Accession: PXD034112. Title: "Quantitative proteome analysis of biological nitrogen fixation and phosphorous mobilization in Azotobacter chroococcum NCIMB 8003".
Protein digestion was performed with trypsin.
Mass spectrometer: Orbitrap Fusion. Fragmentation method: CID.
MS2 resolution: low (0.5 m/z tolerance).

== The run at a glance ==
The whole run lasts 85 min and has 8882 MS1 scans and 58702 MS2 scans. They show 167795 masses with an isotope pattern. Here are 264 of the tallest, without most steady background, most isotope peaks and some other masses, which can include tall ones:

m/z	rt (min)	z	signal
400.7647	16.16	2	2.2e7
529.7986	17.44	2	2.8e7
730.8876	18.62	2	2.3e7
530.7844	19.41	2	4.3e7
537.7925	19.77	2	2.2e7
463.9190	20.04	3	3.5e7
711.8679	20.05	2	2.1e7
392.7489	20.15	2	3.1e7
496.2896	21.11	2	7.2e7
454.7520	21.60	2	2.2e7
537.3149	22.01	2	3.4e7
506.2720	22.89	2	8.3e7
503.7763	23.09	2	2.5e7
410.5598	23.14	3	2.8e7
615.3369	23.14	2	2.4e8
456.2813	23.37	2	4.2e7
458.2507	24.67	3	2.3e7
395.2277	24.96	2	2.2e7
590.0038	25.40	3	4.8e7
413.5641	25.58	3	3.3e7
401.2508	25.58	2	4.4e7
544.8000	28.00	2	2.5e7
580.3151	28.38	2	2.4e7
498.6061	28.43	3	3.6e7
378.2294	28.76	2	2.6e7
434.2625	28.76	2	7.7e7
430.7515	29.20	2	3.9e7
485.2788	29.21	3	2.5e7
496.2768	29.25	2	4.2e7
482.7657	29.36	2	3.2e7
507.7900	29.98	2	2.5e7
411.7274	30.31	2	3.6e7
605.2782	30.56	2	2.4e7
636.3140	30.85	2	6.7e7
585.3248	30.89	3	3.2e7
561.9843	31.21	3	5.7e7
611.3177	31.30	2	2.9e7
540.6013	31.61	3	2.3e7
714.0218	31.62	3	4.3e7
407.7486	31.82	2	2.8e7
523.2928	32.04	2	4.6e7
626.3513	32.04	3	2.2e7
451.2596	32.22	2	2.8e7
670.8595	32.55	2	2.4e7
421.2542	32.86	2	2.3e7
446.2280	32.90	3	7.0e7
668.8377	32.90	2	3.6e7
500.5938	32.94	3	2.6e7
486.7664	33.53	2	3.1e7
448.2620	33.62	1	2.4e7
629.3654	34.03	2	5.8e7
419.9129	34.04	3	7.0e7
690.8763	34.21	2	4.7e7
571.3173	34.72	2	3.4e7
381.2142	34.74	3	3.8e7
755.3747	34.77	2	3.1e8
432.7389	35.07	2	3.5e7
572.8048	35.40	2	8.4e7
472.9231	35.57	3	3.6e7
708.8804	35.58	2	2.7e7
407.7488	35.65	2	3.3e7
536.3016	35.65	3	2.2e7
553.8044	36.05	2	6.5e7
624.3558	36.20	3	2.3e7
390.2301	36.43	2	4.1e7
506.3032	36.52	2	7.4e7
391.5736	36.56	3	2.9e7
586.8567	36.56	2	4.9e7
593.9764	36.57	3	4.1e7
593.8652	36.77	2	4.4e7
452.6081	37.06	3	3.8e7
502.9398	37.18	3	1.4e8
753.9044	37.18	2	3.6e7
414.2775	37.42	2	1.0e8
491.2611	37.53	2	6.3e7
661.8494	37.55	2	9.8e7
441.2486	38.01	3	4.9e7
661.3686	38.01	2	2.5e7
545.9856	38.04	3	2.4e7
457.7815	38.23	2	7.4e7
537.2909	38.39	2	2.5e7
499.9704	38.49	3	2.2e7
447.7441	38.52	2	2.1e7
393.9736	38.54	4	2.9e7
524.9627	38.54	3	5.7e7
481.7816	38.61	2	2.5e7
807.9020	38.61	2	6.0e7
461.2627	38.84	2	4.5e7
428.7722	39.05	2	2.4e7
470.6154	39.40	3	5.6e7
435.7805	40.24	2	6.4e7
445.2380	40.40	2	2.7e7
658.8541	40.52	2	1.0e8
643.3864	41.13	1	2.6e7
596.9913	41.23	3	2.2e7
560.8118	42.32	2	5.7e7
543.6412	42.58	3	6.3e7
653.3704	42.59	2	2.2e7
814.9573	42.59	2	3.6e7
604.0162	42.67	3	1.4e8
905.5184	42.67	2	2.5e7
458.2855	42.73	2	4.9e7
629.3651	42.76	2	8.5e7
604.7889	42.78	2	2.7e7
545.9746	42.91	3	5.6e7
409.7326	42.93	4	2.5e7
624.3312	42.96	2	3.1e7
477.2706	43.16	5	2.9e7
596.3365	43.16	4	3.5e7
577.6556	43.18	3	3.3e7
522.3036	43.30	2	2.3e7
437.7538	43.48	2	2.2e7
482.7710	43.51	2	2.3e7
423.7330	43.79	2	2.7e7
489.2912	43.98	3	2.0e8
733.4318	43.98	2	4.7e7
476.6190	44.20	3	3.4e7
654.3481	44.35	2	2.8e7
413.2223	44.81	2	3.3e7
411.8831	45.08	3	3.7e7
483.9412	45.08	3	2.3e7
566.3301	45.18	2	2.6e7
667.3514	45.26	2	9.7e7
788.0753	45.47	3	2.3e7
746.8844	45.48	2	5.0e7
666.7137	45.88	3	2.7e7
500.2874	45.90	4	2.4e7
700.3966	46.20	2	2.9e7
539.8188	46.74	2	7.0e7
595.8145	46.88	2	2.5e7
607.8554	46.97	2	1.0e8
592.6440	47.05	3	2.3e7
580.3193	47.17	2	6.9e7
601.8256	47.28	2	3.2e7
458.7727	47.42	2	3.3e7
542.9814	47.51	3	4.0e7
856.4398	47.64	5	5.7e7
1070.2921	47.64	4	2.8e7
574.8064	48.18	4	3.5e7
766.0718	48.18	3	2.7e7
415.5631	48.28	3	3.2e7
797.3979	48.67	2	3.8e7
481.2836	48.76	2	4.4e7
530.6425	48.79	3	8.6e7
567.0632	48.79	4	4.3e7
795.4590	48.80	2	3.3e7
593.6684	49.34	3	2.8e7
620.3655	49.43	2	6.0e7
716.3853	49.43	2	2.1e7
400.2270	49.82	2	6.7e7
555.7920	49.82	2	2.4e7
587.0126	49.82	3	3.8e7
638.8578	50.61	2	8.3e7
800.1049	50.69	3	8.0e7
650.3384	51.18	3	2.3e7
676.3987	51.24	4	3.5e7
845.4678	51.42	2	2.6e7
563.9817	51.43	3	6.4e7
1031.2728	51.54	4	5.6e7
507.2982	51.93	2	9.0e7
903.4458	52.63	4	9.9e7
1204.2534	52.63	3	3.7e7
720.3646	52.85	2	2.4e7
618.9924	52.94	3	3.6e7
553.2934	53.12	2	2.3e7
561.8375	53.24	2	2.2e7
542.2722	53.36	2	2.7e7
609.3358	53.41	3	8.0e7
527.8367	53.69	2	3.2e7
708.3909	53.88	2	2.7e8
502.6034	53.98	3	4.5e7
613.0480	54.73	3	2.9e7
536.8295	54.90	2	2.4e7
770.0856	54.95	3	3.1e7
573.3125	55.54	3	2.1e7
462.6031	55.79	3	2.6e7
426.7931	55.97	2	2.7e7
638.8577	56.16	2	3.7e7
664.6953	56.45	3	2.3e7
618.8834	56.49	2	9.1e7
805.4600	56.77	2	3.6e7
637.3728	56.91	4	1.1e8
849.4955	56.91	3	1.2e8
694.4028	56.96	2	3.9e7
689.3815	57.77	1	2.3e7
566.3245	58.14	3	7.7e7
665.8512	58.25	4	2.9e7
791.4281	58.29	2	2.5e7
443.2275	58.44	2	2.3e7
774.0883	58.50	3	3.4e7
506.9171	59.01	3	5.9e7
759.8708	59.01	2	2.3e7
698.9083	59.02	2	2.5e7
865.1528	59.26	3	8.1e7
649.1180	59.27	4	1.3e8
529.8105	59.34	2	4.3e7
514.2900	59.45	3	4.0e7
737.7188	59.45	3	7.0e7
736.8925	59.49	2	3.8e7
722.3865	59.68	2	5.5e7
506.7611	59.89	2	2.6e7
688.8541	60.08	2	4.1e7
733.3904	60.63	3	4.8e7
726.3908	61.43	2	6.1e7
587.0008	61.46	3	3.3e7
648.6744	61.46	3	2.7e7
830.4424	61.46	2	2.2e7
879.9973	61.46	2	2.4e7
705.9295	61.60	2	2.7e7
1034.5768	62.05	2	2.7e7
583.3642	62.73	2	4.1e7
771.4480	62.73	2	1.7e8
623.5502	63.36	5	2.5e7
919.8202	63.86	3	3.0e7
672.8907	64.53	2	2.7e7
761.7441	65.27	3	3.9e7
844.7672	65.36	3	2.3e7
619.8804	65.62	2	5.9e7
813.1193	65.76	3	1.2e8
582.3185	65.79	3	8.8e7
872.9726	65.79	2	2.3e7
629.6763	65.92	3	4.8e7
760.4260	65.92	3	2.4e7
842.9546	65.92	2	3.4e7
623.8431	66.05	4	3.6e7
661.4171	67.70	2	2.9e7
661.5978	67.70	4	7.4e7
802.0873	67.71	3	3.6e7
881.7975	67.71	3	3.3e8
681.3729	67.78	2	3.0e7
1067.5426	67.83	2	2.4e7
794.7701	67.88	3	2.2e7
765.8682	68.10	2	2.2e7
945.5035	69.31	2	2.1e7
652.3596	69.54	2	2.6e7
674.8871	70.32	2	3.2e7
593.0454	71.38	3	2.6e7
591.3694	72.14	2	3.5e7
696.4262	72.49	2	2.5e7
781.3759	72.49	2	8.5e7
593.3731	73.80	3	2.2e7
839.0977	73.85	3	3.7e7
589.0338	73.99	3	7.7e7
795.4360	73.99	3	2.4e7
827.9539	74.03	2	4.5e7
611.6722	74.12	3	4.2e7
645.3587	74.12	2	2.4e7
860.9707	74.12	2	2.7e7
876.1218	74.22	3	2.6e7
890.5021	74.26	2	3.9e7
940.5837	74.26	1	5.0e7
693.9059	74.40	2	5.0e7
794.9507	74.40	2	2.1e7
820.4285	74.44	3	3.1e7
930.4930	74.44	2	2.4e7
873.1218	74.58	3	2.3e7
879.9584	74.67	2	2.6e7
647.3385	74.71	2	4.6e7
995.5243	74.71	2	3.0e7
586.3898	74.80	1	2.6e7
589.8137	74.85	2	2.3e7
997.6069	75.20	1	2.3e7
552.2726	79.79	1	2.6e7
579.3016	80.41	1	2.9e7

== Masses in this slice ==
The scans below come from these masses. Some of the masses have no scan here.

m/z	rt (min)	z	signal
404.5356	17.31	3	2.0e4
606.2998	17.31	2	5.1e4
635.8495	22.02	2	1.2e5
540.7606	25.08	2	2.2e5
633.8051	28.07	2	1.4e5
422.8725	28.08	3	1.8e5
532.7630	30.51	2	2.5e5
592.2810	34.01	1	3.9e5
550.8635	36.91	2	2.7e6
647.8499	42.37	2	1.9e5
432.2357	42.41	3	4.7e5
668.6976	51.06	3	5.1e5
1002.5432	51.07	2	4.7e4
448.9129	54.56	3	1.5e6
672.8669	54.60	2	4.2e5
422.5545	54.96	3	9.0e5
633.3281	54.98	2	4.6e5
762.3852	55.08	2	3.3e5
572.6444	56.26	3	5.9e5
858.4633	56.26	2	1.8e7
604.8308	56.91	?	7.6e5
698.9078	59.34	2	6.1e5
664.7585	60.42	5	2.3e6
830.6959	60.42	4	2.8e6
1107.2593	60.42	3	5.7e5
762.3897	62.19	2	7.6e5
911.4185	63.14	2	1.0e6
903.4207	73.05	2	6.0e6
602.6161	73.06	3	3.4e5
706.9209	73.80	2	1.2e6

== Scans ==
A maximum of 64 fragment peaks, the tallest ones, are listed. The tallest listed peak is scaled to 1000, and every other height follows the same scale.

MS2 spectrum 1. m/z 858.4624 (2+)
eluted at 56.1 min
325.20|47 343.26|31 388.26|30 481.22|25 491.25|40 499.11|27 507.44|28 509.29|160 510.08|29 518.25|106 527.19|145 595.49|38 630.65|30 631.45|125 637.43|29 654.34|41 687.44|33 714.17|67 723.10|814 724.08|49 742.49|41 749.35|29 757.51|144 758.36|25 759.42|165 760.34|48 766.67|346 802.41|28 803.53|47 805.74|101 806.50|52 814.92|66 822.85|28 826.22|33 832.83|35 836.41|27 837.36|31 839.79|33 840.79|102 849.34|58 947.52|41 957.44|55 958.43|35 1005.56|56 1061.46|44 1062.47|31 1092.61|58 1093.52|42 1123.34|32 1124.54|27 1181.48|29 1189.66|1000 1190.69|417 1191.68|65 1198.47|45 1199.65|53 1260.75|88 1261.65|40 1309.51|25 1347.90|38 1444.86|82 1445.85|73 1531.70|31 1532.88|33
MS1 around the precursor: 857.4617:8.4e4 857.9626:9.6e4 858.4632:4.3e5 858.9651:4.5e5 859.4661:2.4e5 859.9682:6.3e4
Identified fragments:
m/z 518.25: y5
m/z 631.45: y6
m/z 759.42: y7
m/z 1005.56: y9
m/z 1092.61: y10
m/z 1189.66: y11
m/z 595.49: y11++
m/z 1260.75: y12
m/z 1444.86: y14
m/z 723.10: y14++
m/z 766.67: y15++
m/z 814.92: y16++
m/z 527.19: b6
m/z 957.44: b10
m/z 1198.47: b12
m/z 742.49: y7-NH3
m/z 757.51: y15-H2O++
m/z 509.29: b6-H2O
m/z 1181.48: b12-NH3
m/z 760.34: y7 isotope
m/z 958.43: b10 isotope
m/z 1093.52: y10 isotope
m/z 1190.69: y11 isotope
m/z 1261.65: y12 isotope
m/z 1445.85: y14 isotope
Interpretation: SPSPSAPSFVQIGQSVK, 99%

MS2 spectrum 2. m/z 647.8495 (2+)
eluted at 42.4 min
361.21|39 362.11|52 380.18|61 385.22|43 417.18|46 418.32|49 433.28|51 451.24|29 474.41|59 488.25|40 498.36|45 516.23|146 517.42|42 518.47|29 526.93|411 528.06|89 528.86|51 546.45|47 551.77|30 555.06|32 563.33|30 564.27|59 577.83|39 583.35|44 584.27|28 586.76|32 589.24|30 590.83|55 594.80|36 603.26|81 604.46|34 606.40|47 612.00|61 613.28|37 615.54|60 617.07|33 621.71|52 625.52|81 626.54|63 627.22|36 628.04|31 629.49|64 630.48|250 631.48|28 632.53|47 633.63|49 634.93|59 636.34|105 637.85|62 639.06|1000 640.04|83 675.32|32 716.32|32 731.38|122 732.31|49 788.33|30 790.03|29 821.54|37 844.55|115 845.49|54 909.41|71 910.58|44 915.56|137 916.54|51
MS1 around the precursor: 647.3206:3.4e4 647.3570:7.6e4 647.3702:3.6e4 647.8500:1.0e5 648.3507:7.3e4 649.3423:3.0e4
Identified fragments:
m/z 361.21: y3
m/z 474.41: y4
m/z 603.26: y5
m/z 731.38: y6
m/z 844.55: y7
m/z 915.56: y8
m/z 526.93: y9++
m/z 380.18: b3
m/z 451.24: b4
m/z 564.27: b5
m/z 821.54: b7
m/z 362.11: b3-H2O
m/z 433.28: b4-H2O
m/z 675.32: b6-NH3
m/z 639.06: precursor-H2O++
m/z 604.46: y5 isotope
m/z 732.31: y6 isotope
m/z 845.49: y7 isotope
Interpretation: ELHALQELGER, 99%

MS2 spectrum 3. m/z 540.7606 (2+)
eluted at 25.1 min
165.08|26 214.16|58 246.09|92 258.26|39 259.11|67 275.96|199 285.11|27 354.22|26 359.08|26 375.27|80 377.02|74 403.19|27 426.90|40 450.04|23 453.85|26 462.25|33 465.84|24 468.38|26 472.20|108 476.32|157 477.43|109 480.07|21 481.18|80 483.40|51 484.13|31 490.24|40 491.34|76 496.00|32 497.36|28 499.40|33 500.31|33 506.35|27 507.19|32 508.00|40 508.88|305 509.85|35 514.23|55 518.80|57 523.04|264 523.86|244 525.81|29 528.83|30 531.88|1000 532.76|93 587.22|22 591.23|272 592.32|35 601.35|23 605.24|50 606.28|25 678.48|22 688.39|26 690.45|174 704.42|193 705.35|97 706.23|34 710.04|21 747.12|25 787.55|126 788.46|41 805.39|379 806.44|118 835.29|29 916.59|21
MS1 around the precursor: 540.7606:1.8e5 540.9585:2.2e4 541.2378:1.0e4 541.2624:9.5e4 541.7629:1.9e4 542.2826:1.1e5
Identified fragments:
m/z 246.09: y2
m/z 375.27: y3
m/z 476.32: y4
m/z 591.23: y5
m/z 704.42: y6
m/z 805.39: y7
m/z 275.96: b2
m/z 377.02: b3
m/z 490.24: b4
m/z 605.24: b5
m/z 835.29: b7
m/z 259.11: b2-NH3
m/z 359.08: b3-H2O
m/z 472.20: b4-H2O
m/z 587.22: b5-H2O
m/z 688.39: b6-H2O
m/z 531.88: precursor-H2O++
m/z 592.32: y5 isotope
m/z 606.28: b5 isotope
m/z 705.35: y6 isotope
m/z 806.44: y7 isotope
Interpretation: M(ox)QTLDTEAR, 99%

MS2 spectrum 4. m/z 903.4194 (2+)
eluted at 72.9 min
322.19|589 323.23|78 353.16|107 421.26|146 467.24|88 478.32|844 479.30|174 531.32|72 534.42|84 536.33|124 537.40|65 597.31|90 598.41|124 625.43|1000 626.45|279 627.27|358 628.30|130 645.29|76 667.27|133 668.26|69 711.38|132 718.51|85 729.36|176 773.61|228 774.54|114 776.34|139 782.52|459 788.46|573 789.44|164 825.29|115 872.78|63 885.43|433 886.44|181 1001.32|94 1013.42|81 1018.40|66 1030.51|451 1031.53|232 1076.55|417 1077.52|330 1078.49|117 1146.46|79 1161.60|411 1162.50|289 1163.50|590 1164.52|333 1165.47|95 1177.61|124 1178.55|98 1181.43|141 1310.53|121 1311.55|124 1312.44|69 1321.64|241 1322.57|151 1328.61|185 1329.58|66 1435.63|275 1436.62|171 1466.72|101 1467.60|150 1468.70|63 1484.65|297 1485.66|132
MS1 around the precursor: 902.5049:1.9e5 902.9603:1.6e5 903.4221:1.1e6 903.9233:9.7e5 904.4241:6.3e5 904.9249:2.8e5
Identified fragments:
m/z 322.19: y2
m/z 421.26: y3
m/z 478.32: y4
m/z 625.43: y5
m/z 788.46: y6
m/z 1030.51: y8
m/z 1161.60: y9
m/z 1321.64: y10
m/z 1435.63: y11
m/z 718.51: y11++
m/z 782.52: y12++
m/z 645.29: b5
m/z 776.34: b6
m/z 1018.40: b8
m/z 1181.43: b9
m/z 1328.61: b10
m/z 1484.65: b12
m/z 885.43: y7-NH3
m/z 353.16: b3-H2O
m/z 467.24: b4-H2O
m/z 627.27: b5-H2O
m/z 1163.50: b9-H2O
m/z 1310.53: b10-H2O
m/z 1311.55: b10-NH3
m/z 1466.72: b12-H2O
m/z 1467.60: b12-NH3
m/z 479.30: y4 isotope
m/z 626.45: y5 isotope
m/z 789.44: y6 isotope
m/z 1031.53: y8 isotope
m/z 1162.50: y9 isotope
m/z 1164.52: b9-H2O isotope
m/z 1312.44: b10-NH3 isotope
m/z 1322.57: y10 isotope
m/z 1329.58: b10 isotope
m/z 1436.62: y11 isotope
m/z 1468.70: b12-NH3 isotope
m/z 1485.66: b12 isotope
Interpretation: ELQNC(cam)MQNYFGVFR, 99%

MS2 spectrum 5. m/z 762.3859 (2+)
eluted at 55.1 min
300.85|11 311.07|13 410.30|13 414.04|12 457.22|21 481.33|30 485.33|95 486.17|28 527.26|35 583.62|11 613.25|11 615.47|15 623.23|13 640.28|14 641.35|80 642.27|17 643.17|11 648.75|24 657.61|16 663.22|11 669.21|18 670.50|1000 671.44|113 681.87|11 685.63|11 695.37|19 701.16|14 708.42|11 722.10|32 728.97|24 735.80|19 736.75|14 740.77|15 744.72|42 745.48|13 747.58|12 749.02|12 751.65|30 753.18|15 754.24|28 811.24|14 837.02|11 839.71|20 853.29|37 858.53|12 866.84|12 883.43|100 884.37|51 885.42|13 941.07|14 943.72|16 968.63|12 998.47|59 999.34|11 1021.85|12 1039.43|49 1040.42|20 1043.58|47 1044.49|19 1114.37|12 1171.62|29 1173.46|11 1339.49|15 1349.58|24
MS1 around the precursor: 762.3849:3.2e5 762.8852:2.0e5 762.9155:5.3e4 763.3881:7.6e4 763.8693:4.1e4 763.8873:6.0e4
Identified fragments:
m/z 485.33: y4
m/z 883.43: y7
m/z 1043.58: y8
m/z 1171.62: y10
m/z 670.50: y12++
m/z 481.33: b6
m/z 641.35: b7
m/z 853.29: b9
m/z 1039.43: b10
m/z 1349.58: b13
m/z 486.17: y4 isotope
m/z 642.27: b7 isotope
m/z 884.37: y7 isotope
m/z 1040.42: b10 isotope
m/z 1044.49: y8 isotope
Interpretation: ALPAGAC(cam)PDWPNVR, 99%

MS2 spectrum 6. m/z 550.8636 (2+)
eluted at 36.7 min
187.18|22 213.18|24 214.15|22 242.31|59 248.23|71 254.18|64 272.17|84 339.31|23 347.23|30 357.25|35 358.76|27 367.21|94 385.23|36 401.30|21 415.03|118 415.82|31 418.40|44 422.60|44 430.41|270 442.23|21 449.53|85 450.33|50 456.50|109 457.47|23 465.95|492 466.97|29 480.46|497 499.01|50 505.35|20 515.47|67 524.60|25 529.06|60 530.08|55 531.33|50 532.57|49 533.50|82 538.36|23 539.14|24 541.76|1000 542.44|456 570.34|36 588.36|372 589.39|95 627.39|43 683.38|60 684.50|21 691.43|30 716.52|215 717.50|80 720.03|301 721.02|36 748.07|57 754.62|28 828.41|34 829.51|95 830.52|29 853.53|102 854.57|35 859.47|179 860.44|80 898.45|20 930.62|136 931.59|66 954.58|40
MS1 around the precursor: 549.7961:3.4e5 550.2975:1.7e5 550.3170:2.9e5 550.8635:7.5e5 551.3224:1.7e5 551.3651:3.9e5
Identified fragments:
m/z 248.23: y2
m/z 347.23: y3
m/z 531.33: y5
m/z 588.36: y6
m/z 716.52: y7
m/z 358.76: y7++
m/z 829.51: y8
m/z 930.62: y9
m/z 465.95: y9++
m/z 272.17: b3
m/z 385.23: b4
m/z 683.38: b7
m/z 754.62: b8
m/z 853.53: b9
m/z 954.58: b10
m/z 401.30: y4-NH3
m/z 254.18: b3-H2O
m/z 367.21: b4-H2O
m/z 357.25: a4
m/z 541.76: precursor-H2O++
m/z 589.39: y6 isotope
m/z 684.50: b7 isotope
m/z 717.50: y7 isotope
m/z 830.52: y8 isotope
m/z 854.57: b9 isotope
m/z 931.59: y9 isotope
Interpretation: AVTLKGIAVTK, 99%

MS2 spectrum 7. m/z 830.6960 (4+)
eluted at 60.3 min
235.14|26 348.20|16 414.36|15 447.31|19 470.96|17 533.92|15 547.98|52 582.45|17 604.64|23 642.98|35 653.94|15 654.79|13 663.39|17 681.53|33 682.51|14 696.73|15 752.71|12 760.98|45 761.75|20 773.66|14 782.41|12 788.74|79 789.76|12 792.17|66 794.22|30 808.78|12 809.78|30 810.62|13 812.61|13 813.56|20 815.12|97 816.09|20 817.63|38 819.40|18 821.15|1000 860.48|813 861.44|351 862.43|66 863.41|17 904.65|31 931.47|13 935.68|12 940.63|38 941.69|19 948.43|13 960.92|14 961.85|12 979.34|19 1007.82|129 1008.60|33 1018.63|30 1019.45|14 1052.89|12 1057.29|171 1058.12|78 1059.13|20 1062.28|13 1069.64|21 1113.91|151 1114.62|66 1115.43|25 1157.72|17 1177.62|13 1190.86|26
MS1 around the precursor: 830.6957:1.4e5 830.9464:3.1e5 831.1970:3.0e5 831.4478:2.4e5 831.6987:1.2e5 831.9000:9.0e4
Identified fragments:
m/z 940.63: y8
m/z 1069.64: y9
m/z 642.98: y11++
m/z 1007.82: y18++
m/z 1057.29: y19++
m/z 1113.91: y20++
m/z 821.15: y22+++
m/z 860.48: b8
m/z 547.98: b10++
m/z 904.65: b17++
m/z 1018.63: b19++
m/z 1190.86: b22++
m/z 794.22: b22+++
m/z 815.12: y22-H2O+++ or y22-NH3+++
m/z 861.44: b8 isotope
m/z 941.69: y8 isotope
Interpretation: YGVRPATDPHIVGSLDELDSQELPENLKVK, 99%

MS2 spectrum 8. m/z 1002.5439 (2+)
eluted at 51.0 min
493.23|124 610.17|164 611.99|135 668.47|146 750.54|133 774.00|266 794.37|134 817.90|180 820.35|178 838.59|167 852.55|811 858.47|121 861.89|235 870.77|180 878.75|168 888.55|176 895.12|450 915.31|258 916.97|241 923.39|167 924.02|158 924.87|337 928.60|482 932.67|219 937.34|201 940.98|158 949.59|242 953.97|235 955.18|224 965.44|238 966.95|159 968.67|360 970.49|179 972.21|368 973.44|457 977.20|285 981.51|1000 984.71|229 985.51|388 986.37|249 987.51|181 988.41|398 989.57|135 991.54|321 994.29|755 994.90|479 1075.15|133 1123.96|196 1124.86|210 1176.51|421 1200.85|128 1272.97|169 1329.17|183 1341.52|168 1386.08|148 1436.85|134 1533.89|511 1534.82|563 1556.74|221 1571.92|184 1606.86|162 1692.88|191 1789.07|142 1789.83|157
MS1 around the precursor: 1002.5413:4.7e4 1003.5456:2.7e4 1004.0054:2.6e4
Identified fragments:
m/z 988.41: y9
m/z 1176.51: y11
m/z 1436.85: y13
m/z 1533.89: y14
m/z 1789.07: y17
m/z 895.12: y17++
m/z 858.47: b17++
m/z 970.49: y9-H2O
m/z 1341.52: b13-NH3
m/z 994.29: precursor-NH3++
m/z 989.57: y9 isotope
m/z 1534.82: y14 isotope
Interpretation: SKPSAPFITSTLQQAASNR, 99%

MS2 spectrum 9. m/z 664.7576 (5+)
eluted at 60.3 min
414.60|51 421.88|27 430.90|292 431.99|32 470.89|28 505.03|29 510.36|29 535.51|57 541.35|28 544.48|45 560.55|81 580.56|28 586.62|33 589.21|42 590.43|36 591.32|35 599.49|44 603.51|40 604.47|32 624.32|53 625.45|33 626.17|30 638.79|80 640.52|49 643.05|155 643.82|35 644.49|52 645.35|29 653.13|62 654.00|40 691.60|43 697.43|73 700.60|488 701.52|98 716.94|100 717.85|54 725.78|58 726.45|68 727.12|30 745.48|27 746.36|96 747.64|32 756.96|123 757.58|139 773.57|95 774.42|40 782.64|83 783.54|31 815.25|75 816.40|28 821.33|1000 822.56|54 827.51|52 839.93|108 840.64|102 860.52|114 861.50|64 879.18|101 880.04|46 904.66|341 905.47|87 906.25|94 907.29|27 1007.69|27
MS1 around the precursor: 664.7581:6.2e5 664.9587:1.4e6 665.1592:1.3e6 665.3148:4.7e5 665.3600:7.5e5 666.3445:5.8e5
The same neutral mass as scan 7, at another charge and at about the same time. The peaks in common include scan 7's b8, b17++ and y11++.
Identified fragments:
m/z 827.51: y7
m/z 643.05: y11++
m/z 700.60: y12++
m/z 756.96: y13++
m/z 879.18: y15++
m/z 644.49: b6
m/z 745.48: b7
m/z 860.52: b8
m/z 430.90: b8++
m/z 782.64: b15++
m/z 839.93: b16++
m/z 560.55: b16+++
m/z 904.66: b17++
m/z 773.57: b15-H2O++
m/z 861.50: b8 isotope
Interpretation: YGVRPATDPHIVGSLDELDSQELPENLKVK, 99%

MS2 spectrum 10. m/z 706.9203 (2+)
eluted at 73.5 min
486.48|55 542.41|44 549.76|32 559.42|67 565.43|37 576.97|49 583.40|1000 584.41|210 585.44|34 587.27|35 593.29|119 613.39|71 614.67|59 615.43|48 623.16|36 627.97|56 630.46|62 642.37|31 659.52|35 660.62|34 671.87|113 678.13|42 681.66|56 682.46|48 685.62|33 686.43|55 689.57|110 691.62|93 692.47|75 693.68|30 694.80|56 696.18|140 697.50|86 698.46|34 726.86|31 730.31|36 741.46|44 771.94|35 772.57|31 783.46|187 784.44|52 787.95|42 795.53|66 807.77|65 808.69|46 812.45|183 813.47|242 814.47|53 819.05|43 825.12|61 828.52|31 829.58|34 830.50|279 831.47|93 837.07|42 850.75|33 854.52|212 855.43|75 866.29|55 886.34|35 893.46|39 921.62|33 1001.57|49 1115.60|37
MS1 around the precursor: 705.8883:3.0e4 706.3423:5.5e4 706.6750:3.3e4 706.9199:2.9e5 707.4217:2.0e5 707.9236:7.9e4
Identified fragments:
m/z 583.40: y5
m/z 783.46: y7
m/z 854.52: y8
m/z 1001.57: y9
m/z 1115.60: y10
m/z 671.87: y12++
m/z 559.42: b5
m/z 630.46: b6
m/z 830.50: b8
m/z 542.41: b5-NH3
m/z 613.39: b6-NH3
m/z 812.45: b8-H2O
m/z 813.47: b8-NH3
m/z 584.41: y5 isotope
m/z 784.44: y7 isotope
m/z 814.47: b8-NH3 isotope
m/z 831.47: b8 isotope
m/z 855.43: y8 isotope
Interpretation: ALLNFASLPPEIK, 99%

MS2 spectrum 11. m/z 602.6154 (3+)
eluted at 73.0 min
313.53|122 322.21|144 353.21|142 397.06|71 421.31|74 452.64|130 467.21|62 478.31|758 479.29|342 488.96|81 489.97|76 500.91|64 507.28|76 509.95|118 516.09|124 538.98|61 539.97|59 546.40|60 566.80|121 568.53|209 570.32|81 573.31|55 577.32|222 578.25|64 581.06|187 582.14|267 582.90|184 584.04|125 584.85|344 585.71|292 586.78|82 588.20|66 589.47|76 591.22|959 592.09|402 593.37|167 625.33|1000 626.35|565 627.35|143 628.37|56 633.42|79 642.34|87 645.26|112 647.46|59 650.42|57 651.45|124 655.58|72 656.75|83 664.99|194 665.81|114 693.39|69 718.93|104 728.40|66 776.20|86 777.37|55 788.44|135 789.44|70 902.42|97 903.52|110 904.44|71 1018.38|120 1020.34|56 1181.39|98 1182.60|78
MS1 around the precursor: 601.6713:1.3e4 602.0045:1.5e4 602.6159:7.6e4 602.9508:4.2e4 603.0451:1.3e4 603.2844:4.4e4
The same neutral mass as scan 4, in a different charge state and at about the same time. Shared peaks include scan 4's b6, b8, b9, y2, y3, y4, y5 and y6.
Identified fragments:
m/z 322.21: y2
m/z 421.31: y3
m/z 478.31: y4
m/z 625.33: y5
m/z 313.53: y5++
m/z 788.44: y6
m/z 902.42: y7
m/z 516.09: y8++
m/z 645.26: b5
m/z 776.20: b6
m/z 452.64: b7++
m/z 1018.38: b8
m/z 509.95: b8++
m/z 1181.39: b9
m/z 591.22: b9++
m/z 664.99: b10++
m/z 693.39: b11++
m/z 353.21: b3-H2O
m/z 467.21: b4-H2O
m/z 500.91: b8-H2O++
m/z 777.37: b6 isotope
m/z 789.44: y6 isotope
Interpretation: ELQNC(cam)MQNYFGVFR, 99%

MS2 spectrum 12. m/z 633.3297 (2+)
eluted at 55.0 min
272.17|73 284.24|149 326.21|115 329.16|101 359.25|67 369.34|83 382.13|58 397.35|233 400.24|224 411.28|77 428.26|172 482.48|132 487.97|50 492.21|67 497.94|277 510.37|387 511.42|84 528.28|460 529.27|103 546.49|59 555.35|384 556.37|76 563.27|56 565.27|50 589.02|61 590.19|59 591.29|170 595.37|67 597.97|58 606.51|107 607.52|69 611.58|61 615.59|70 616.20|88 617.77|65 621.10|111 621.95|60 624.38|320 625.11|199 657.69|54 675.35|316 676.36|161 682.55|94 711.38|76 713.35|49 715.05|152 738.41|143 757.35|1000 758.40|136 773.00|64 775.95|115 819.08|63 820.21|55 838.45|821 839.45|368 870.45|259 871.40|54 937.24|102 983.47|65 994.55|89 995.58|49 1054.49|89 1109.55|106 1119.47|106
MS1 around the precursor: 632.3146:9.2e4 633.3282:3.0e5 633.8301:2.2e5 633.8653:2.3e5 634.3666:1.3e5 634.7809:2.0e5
Identified fragments:
m/z 284.24: y2
m/z 528.28: y4
m/z 675.35: y5
m/z 838.45: y6
m/z 994.55: y8
m/z 497.94: y8++
m/z 1109.55: y9
m/z 555.35: y9++
m/z 272.17: b3
m/z 329.16: b4
m/z 428.26: b5
m/z 591.29: b6
m/z 738.41: b7
m/z 1119.47: b10
m/z 510.37: y4-H2O
m/z 400.24: a5
m/z 563.27: a6
m/z 624.38: precursor-H2O++
m/z 511.42: y4-H2O isotope
m/z 529.27: y4 isotope
m/z 676.36: y5 isotope
m/z 839.45: y6 isotope
m/z 995.58: y8 isotope
Interpretation: GVDGVYFPFHK, 99%

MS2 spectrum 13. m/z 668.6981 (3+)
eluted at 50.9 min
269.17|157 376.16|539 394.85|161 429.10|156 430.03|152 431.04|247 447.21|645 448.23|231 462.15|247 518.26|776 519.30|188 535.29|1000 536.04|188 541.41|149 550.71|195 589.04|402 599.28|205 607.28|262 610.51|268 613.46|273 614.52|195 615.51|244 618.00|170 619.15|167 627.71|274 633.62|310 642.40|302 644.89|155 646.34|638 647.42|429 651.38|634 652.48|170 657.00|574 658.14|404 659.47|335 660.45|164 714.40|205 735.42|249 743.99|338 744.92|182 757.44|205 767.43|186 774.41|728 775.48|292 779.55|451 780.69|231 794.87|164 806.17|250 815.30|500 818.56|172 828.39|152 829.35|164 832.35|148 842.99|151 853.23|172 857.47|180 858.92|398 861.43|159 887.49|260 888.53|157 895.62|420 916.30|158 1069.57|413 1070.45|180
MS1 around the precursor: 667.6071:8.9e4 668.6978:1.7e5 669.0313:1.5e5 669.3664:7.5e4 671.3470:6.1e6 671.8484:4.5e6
Identified fragments:
m/z 376.16: y3
m/z 447.21: y4
m/z 518.26: y5
m/z 646.34: y6
m/z 774.41: y7
m/z 887.49: y8
m/z 589.04: y11++
m/z 767.43: y14++
m/z 828.39: b8
m/z 743.99: b14++
m/z 779.55: b15++
m/z 815.30: b16++
m/z 858.92: b17++
m/z 448.23: y4 isotope
m/z 519.30: y5 isotope
m/z 775.48: y7 isotope
m/z 888.53: y8 isotope
Interpretation: SKPSAPFITSTLQQAASNR, 99%

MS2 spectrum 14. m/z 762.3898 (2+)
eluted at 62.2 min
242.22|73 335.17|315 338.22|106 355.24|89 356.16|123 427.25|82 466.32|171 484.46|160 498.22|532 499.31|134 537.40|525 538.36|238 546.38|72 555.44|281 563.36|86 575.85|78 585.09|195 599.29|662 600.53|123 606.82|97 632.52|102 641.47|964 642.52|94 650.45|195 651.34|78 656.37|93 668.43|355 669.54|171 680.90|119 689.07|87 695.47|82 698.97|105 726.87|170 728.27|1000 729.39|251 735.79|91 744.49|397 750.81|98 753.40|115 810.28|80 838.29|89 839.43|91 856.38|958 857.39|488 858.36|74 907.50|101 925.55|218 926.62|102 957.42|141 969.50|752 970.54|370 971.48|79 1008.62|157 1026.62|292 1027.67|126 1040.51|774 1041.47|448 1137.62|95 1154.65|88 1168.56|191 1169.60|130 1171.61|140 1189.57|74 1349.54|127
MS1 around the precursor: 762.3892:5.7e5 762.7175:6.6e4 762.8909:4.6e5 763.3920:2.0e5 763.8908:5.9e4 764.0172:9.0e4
Identified fragments:
m/z 335.17: y2
m/z 498.22: y3
m/z 599.29: y4
m/z 728.27: y5
m/z 856.38: y6
m/z 969.50: y7
m/z 1040.51: y8
m/z 1168.56: y9
m/z 585.09: y9++
m/z 641.47: y10++
m/z 356.16: b3
m/z 555.44: b5
m/z 668.43: b6
m/z 925.55: b8
m/z 1026.62: b9
m/z 1189.57: b10
m/z 1349.54: b11
m/z 575.85: y9-H2O++
m/z 632.52: y10-H2O++
m/z 689.07: y11-H2O++
m/z 338.22: b3-H2O
m/z 466.32: b4-H2O
m/z 537.40: b5-H2O
m/z 650.45: b6-H2O
m/z 907.50: b8-H2O
m/z 1008.62: b9-H2O
m/z 1171.61: b10-H2O
m/z 753.40: precursor-H2O++
m/z 499.31: y3 isotope
m/z 669.54: b6 isotope
m/z 729.39: y5 isotope
m/z 857.39: y6 isotope
m/z 926.62: b8 isotope
m/z 970.54: y7 isotope
m/z 1027.67: b9 isotope
m/z 1041.47: y8 isotope
m/z 1169.60: y9 isotope
Interpretation: EILQALQETYC(cam)R, 99%

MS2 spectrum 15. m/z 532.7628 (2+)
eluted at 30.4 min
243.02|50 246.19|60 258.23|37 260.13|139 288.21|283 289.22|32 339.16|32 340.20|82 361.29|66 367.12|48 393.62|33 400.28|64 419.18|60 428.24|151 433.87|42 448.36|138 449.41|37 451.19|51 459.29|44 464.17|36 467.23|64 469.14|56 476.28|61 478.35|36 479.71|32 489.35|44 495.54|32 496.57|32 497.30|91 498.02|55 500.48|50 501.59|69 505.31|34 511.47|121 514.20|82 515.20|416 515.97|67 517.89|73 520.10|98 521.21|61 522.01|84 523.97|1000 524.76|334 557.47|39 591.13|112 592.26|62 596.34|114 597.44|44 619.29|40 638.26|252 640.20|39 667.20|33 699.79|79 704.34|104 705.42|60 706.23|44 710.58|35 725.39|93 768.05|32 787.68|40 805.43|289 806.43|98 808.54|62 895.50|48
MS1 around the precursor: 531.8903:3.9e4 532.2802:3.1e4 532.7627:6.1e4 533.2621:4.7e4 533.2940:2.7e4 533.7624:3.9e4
Relative to scan 3, the neutral mass is about 16.00 Da lighter. Shared peaks include scan 3's y2, y4, y6 and y7. Moved by the same mass: scan 3's b2 to 260.13, b3 to 361.29.
Identified fragments:
m/z 246.19: y2
m/z 476.28: y4
m/z 704.34: y6
m/z 805.43: y7
m/z 260.13: b2
m/z 361.29: b3
m/z 243.02: b2-NH3
m/z 523.97: precursor-H2O++
m/z 705.42: y6 isotope
m/z 806.43: y7 isotope
Interpretation: MQTLDTEAR, 99%

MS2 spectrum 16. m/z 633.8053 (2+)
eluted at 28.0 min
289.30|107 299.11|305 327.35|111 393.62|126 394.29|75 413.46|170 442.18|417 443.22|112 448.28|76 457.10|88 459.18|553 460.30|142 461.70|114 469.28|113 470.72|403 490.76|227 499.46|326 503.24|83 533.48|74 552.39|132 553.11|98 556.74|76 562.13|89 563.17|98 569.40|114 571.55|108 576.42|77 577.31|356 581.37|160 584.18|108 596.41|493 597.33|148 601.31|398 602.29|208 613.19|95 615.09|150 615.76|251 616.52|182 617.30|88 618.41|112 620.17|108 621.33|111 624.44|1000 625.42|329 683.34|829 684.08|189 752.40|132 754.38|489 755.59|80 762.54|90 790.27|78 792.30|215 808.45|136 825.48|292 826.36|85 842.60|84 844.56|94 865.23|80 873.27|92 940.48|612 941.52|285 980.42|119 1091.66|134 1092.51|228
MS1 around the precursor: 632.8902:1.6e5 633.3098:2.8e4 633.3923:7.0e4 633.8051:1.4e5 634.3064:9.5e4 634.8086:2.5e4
Identified fragments:
m/z 289.30: y2
m/z 459.18: y4
m/z 596.41: y5
m/z 683.34: y6
m/z 754.38: y7
m/z 825.48: y8
m/z 413.46: y8++
m/z 940.48: y9
m/z 470.72: y9++
m/z 552.39: y10++
m/z 442.18: b3
m/z 584.18: b5
m/z 865.23: b8
m/z 1092.51: b10
m/z 790.27: b7-H2O
m/z 299.11: a2
m/z 808.45: y8-NH3 or b7
m/z 624.44: precursor-H2O++
m/z 443.22: b3 isotope
m/z 460.30: y4 isotope
m/z 597.33: y5 isotope
m/z 826.36: y8 isotope
m/z 941.52: y9 isotope
Interpretation: YYDAASHGLNR, 99%

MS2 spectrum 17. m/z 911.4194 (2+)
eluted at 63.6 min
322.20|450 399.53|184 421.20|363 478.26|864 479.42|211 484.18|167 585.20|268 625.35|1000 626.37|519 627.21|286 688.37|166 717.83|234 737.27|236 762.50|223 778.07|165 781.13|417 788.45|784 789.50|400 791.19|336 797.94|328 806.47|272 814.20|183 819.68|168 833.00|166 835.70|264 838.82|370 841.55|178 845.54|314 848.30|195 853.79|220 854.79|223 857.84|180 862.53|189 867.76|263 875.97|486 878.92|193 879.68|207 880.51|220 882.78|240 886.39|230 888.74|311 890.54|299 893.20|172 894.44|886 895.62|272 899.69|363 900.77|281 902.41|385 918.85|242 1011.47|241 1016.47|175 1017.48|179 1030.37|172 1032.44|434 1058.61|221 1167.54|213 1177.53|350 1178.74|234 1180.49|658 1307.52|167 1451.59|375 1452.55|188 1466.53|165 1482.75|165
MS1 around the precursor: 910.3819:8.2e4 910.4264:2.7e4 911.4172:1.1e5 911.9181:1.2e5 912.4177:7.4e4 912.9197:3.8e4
Relative to scan 11, the neutral mass is about 16.00 Da heavier. The peaks in common include scan 11's y2, y3, y4, y5 and y6.
Identified fragments:
m/z 322.20: y2
m/z 421.20: y3
m/z 478.26: y4
m/z 625.35: y5
m/z 788.45: y6
m/z 1030.37: y8
m/z 1177.53: y9
m/z 1451.59: y11
m/z 1016.47: b8-H2O
m/z 479.42: y4 isotope
m/z 626.37: y5 isotope
m/z 789.50: y6 isotope
m/z 1452.55: y11 isotope
Interpretation: ELQNC(cam)M(ox)QNYFGVFR, 99%

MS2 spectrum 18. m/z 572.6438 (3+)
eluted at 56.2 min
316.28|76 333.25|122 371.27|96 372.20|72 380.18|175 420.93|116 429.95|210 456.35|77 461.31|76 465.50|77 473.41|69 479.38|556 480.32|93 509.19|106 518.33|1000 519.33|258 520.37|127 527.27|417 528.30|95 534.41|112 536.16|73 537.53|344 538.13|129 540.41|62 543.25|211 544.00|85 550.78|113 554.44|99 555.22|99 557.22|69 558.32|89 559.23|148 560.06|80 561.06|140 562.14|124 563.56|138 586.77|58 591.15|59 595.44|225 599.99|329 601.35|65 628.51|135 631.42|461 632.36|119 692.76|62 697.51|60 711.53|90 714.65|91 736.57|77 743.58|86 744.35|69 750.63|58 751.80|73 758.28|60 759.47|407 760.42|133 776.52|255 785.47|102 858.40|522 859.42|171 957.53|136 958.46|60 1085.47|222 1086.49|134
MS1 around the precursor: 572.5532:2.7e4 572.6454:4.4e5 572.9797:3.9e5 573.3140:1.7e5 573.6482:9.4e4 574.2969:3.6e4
The same neutral mass as scan 1, in a different charge state and at about the same time. The peaks in common include that scan's b6, b10, y5, y6, y7 and y11++.
Identified fragments:
m/z 333.25: y3
m/z 461.31: y4
m/z 518.33: y5
m/z 631.42: y6
m/z 759.47: y7
m/z 595.44: y11++
m/z 456.35: b5
m/z 527.27: b6
m/z 858.40: b9
m/z 957.53: b10
m/z 479.38: b10++
m/z 1085.47: b11
m/z 543.25: b11++
m/z 599.99: b12++
m/z 628.51: b13++
m/z 785.47: b16++
m/z 509.19: b6-H2O
m/z 534.41: b11-H2O++
m/z 776.52: b16-H2O++
m/z 420.93: b9-H2O++ or y8-H2O++
m/z 429.95: y8++ or b9++
m/z 519.33: y5 isotope
m/z 528.30: b6 isotope
m/z 632.36: y6 isotope
m/z 760.42: y7 isotope
m/z 859.42: b9 isotope
m/z 958.46: b10 isotope
m/z 1086.49: b11 isotope
Interpretation: SPSPSAPSFVQIGQSVK, 99%

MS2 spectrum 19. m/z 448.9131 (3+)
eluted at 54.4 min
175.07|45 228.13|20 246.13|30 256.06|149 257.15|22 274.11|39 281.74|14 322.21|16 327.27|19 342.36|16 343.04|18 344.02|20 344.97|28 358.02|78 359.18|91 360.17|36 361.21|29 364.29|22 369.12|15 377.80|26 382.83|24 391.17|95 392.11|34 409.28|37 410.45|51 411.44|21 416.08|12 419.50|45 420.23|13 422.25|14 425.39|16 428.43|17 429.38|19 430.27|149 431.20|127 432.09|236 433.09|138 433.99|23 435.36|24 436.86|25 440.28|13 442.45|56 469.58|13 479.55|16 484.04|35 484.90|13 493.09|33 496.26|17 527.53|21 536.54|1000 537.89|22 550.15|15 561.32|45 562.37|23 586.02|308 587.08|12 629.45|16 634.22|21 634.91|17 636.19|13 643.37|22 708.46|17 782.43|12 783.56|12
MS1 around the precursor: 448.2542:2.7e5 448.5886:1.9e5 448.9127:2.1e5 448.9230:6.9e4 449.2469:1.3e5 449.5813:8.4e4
Identified fragments:
m/z 409.28: y3
m/z 643.37: y5
m/z 536.54: y9++
m/z 274.11: b3
m/z 256.06: b3-H2O
m/z 246.13: a3
m/z 391.17: y3-H2O or y10+++
m/z 586.02: y10++ or b11++
Interpretation: SSVPIFAFSPHR, 99%

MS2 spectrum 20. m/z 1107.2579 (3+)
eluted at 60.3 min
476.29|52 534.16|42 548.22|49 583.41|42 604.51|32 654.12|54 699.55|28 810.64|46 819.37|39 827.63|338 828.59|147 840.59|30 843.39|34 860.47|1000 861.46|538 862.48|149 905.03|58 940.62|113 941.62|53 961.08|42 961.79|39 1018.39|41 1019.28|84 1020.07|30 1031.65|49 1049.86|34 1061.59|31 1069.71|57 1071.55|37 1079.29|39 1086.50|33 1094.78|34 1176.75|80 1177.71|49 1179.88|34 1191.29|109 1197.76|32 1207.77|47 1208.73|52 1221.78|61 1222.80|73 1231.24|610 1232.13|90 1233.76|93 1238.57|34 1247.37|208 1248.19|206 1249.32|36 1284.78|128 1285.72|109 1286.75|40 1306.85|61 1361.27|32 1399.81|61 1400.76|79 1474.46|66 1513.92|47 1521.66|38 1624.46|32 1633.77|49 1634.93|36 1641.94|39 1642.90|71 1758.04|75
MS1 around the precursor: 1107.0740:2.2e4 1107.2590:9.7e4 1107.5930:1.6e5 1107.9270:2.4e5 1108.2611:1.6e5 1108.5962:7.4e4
The same neutral mass as scan 7, in a different charge state and at about the same time. The peaks in common include that scan's b8, y8 and y9.
Identified fragments:
m/z 827.63: y7
m/z 940.62: y8
m/z 1069.71: y9
m/z 1197.76: y10
m/z 1284.78: y11
m/z 1399.81: y12
m/z 1641.94: y14
m/z 476.29: b4
m/z 860.47: b8
m/z 1207.77: b11
m/z 604.51: b11++
m/z 1306.85: b12
m/z 961.08: b18++
m/z 1247.37: b23++
m/z 583.41: y5-H2O
m/z 843.39: b8-NH3
m/z 828.59: y7 isotope
m/z 861.46: b8 isotope
m/z 941.62: y8 isotope
m/z 1285.72: y11 isotope
Interpretation: YGVRPATDPHIVGSLDELDSQELPENLKVK, 90%

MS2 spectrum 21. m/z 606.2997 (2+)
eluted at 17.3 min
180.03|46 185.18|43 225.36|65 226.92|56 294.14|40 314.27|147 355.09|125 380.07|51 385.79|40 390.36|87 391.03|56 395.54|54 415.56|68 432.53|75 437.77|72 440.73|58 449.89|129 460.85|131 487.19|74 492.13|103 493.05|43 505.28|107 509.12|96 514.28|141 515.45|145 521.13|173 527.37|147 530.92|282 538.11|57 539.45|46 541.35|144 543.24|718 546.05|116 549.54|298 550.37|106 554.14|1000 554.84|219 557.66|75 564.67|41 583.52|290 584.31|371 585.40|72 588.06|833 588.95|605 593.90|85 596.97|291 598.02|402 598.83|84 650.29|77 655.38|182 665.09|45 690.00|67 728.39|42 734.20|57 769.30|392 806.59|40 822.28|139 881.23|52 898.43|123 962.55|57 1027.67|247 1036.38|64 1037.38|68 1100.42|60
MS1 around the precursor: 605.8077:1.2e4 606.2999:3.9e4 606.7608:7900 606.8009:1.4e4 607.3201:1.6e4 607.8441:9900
Identified fragments:
m/z 390.36: y4
m/z 527.37: y5
m/z 584.31: y6
m/z 655.38: y7
m/z 769.30: y8
m/z 898.43: y9
m/z 449.89: y9++
m/z 1027.67: y10
m/z 514.28: y10++
m/z 185.18: b2
m/z 314.27: b3
m/z 822.28: b8
m/z 1037.38: b11
m/z 505.28: y10-H2O++
m/z 539.45: b5-H2O
m/z 962.55: b10-H2O
m/z 585.40: y6 isotope
Interpretation: IAEENAGHSAGR, 99%

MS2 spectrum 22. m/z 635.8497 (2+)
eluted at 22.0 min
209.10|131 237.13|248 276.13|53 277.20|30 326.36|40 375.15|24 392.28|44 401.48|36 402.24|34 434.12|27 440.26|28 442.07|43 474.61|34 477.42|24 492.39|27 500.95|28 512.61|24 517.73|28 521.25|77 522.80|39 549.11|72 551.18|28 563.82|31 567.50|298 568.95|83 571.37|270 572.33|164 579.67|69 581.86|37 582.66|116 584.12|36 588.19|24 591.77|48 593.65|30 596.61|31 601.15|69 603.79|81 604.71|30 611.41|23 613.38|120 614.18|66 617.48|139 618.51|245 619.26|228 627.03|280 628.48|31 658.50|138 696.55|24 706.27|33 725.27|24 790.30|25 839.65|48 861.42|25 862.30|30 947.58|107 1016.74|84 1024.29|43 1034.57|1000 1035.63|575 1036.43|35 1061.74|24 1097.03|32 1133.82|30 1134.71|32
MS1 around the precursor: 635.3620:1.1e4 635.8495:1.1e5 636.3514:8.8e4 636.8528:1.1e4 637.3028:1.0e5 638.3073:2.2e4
Identified fragments:
m/z 401.48: y3
m/z 658.50: y5
m/z 947.58: y8
m/z 1034.57: y9
m/z 567.50: y10++
m/z 237.13: b2
m/z 613.38: b6
m/z 209.10: a2
m/z 627.03: precursor-H2O++
m/z 1035.63: y9 isotope
Interpretation: HVSSSDKELLR, 99%

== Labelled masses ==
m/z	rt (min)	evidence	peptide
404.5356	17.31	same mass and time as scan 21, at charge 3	IAEENAGHSAGR
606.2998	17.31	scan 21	IAEENAGHSAGR
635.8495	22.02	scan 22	HVSSSDKELLR
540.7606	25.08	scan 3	M(ox)QTLDTEAR
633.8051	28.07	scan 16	YYDAASHGLNR
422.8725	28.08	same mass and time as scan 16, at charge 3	YYDAASHGLNR
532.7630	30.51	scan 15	MQTLDTEAR
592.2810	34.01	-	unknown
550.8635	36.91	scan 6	AVTLKGIAVTK
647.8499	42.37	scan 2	ELHALQELGER
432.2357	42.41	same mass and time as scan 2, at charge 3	ELHALQELGER
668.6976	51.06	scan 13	SKPSAPFITSTLQQAASNR
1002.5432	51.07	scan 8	SKPSAPFITSTLQQAASNR
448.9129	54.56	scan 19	SSVPIFAFSPHR
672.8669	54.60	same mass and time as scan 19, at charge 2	SSVPIFAFSPHR
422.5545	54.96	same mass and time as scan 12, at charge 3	GVDGVYFPFHK
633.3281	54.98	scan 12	GVDGVYFPFHK
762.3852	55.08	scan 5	ALPAGAC(cam)PDWPNVR
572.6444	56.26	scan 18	SPSPSAPSFVQIGQSVK
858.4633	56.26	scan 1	SPSPSAPSFVQIGQSVK
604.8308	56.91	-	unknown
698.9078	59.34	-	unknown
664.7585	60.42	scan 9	YGVRPATDPHIVGSLDELDSQELPENLKVK
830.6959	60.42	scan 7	YGVRPATDPHIVGSLDELDSQELPENLKVK
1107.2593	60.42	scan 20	YGVRPATDPHIVGSLDELDSQELPENLKVK
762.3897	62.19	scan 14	EILQALQETYC(cam)R
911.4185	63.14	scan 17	ELQNC(cam)M(ox)QNYFGVFR
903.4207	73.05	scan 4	ELQNC(cam)MQNYFGVFR
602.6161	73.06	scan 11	ELQNC(cam)MQNYFGVFR
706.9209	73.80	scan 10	ALLNFASLPPEIK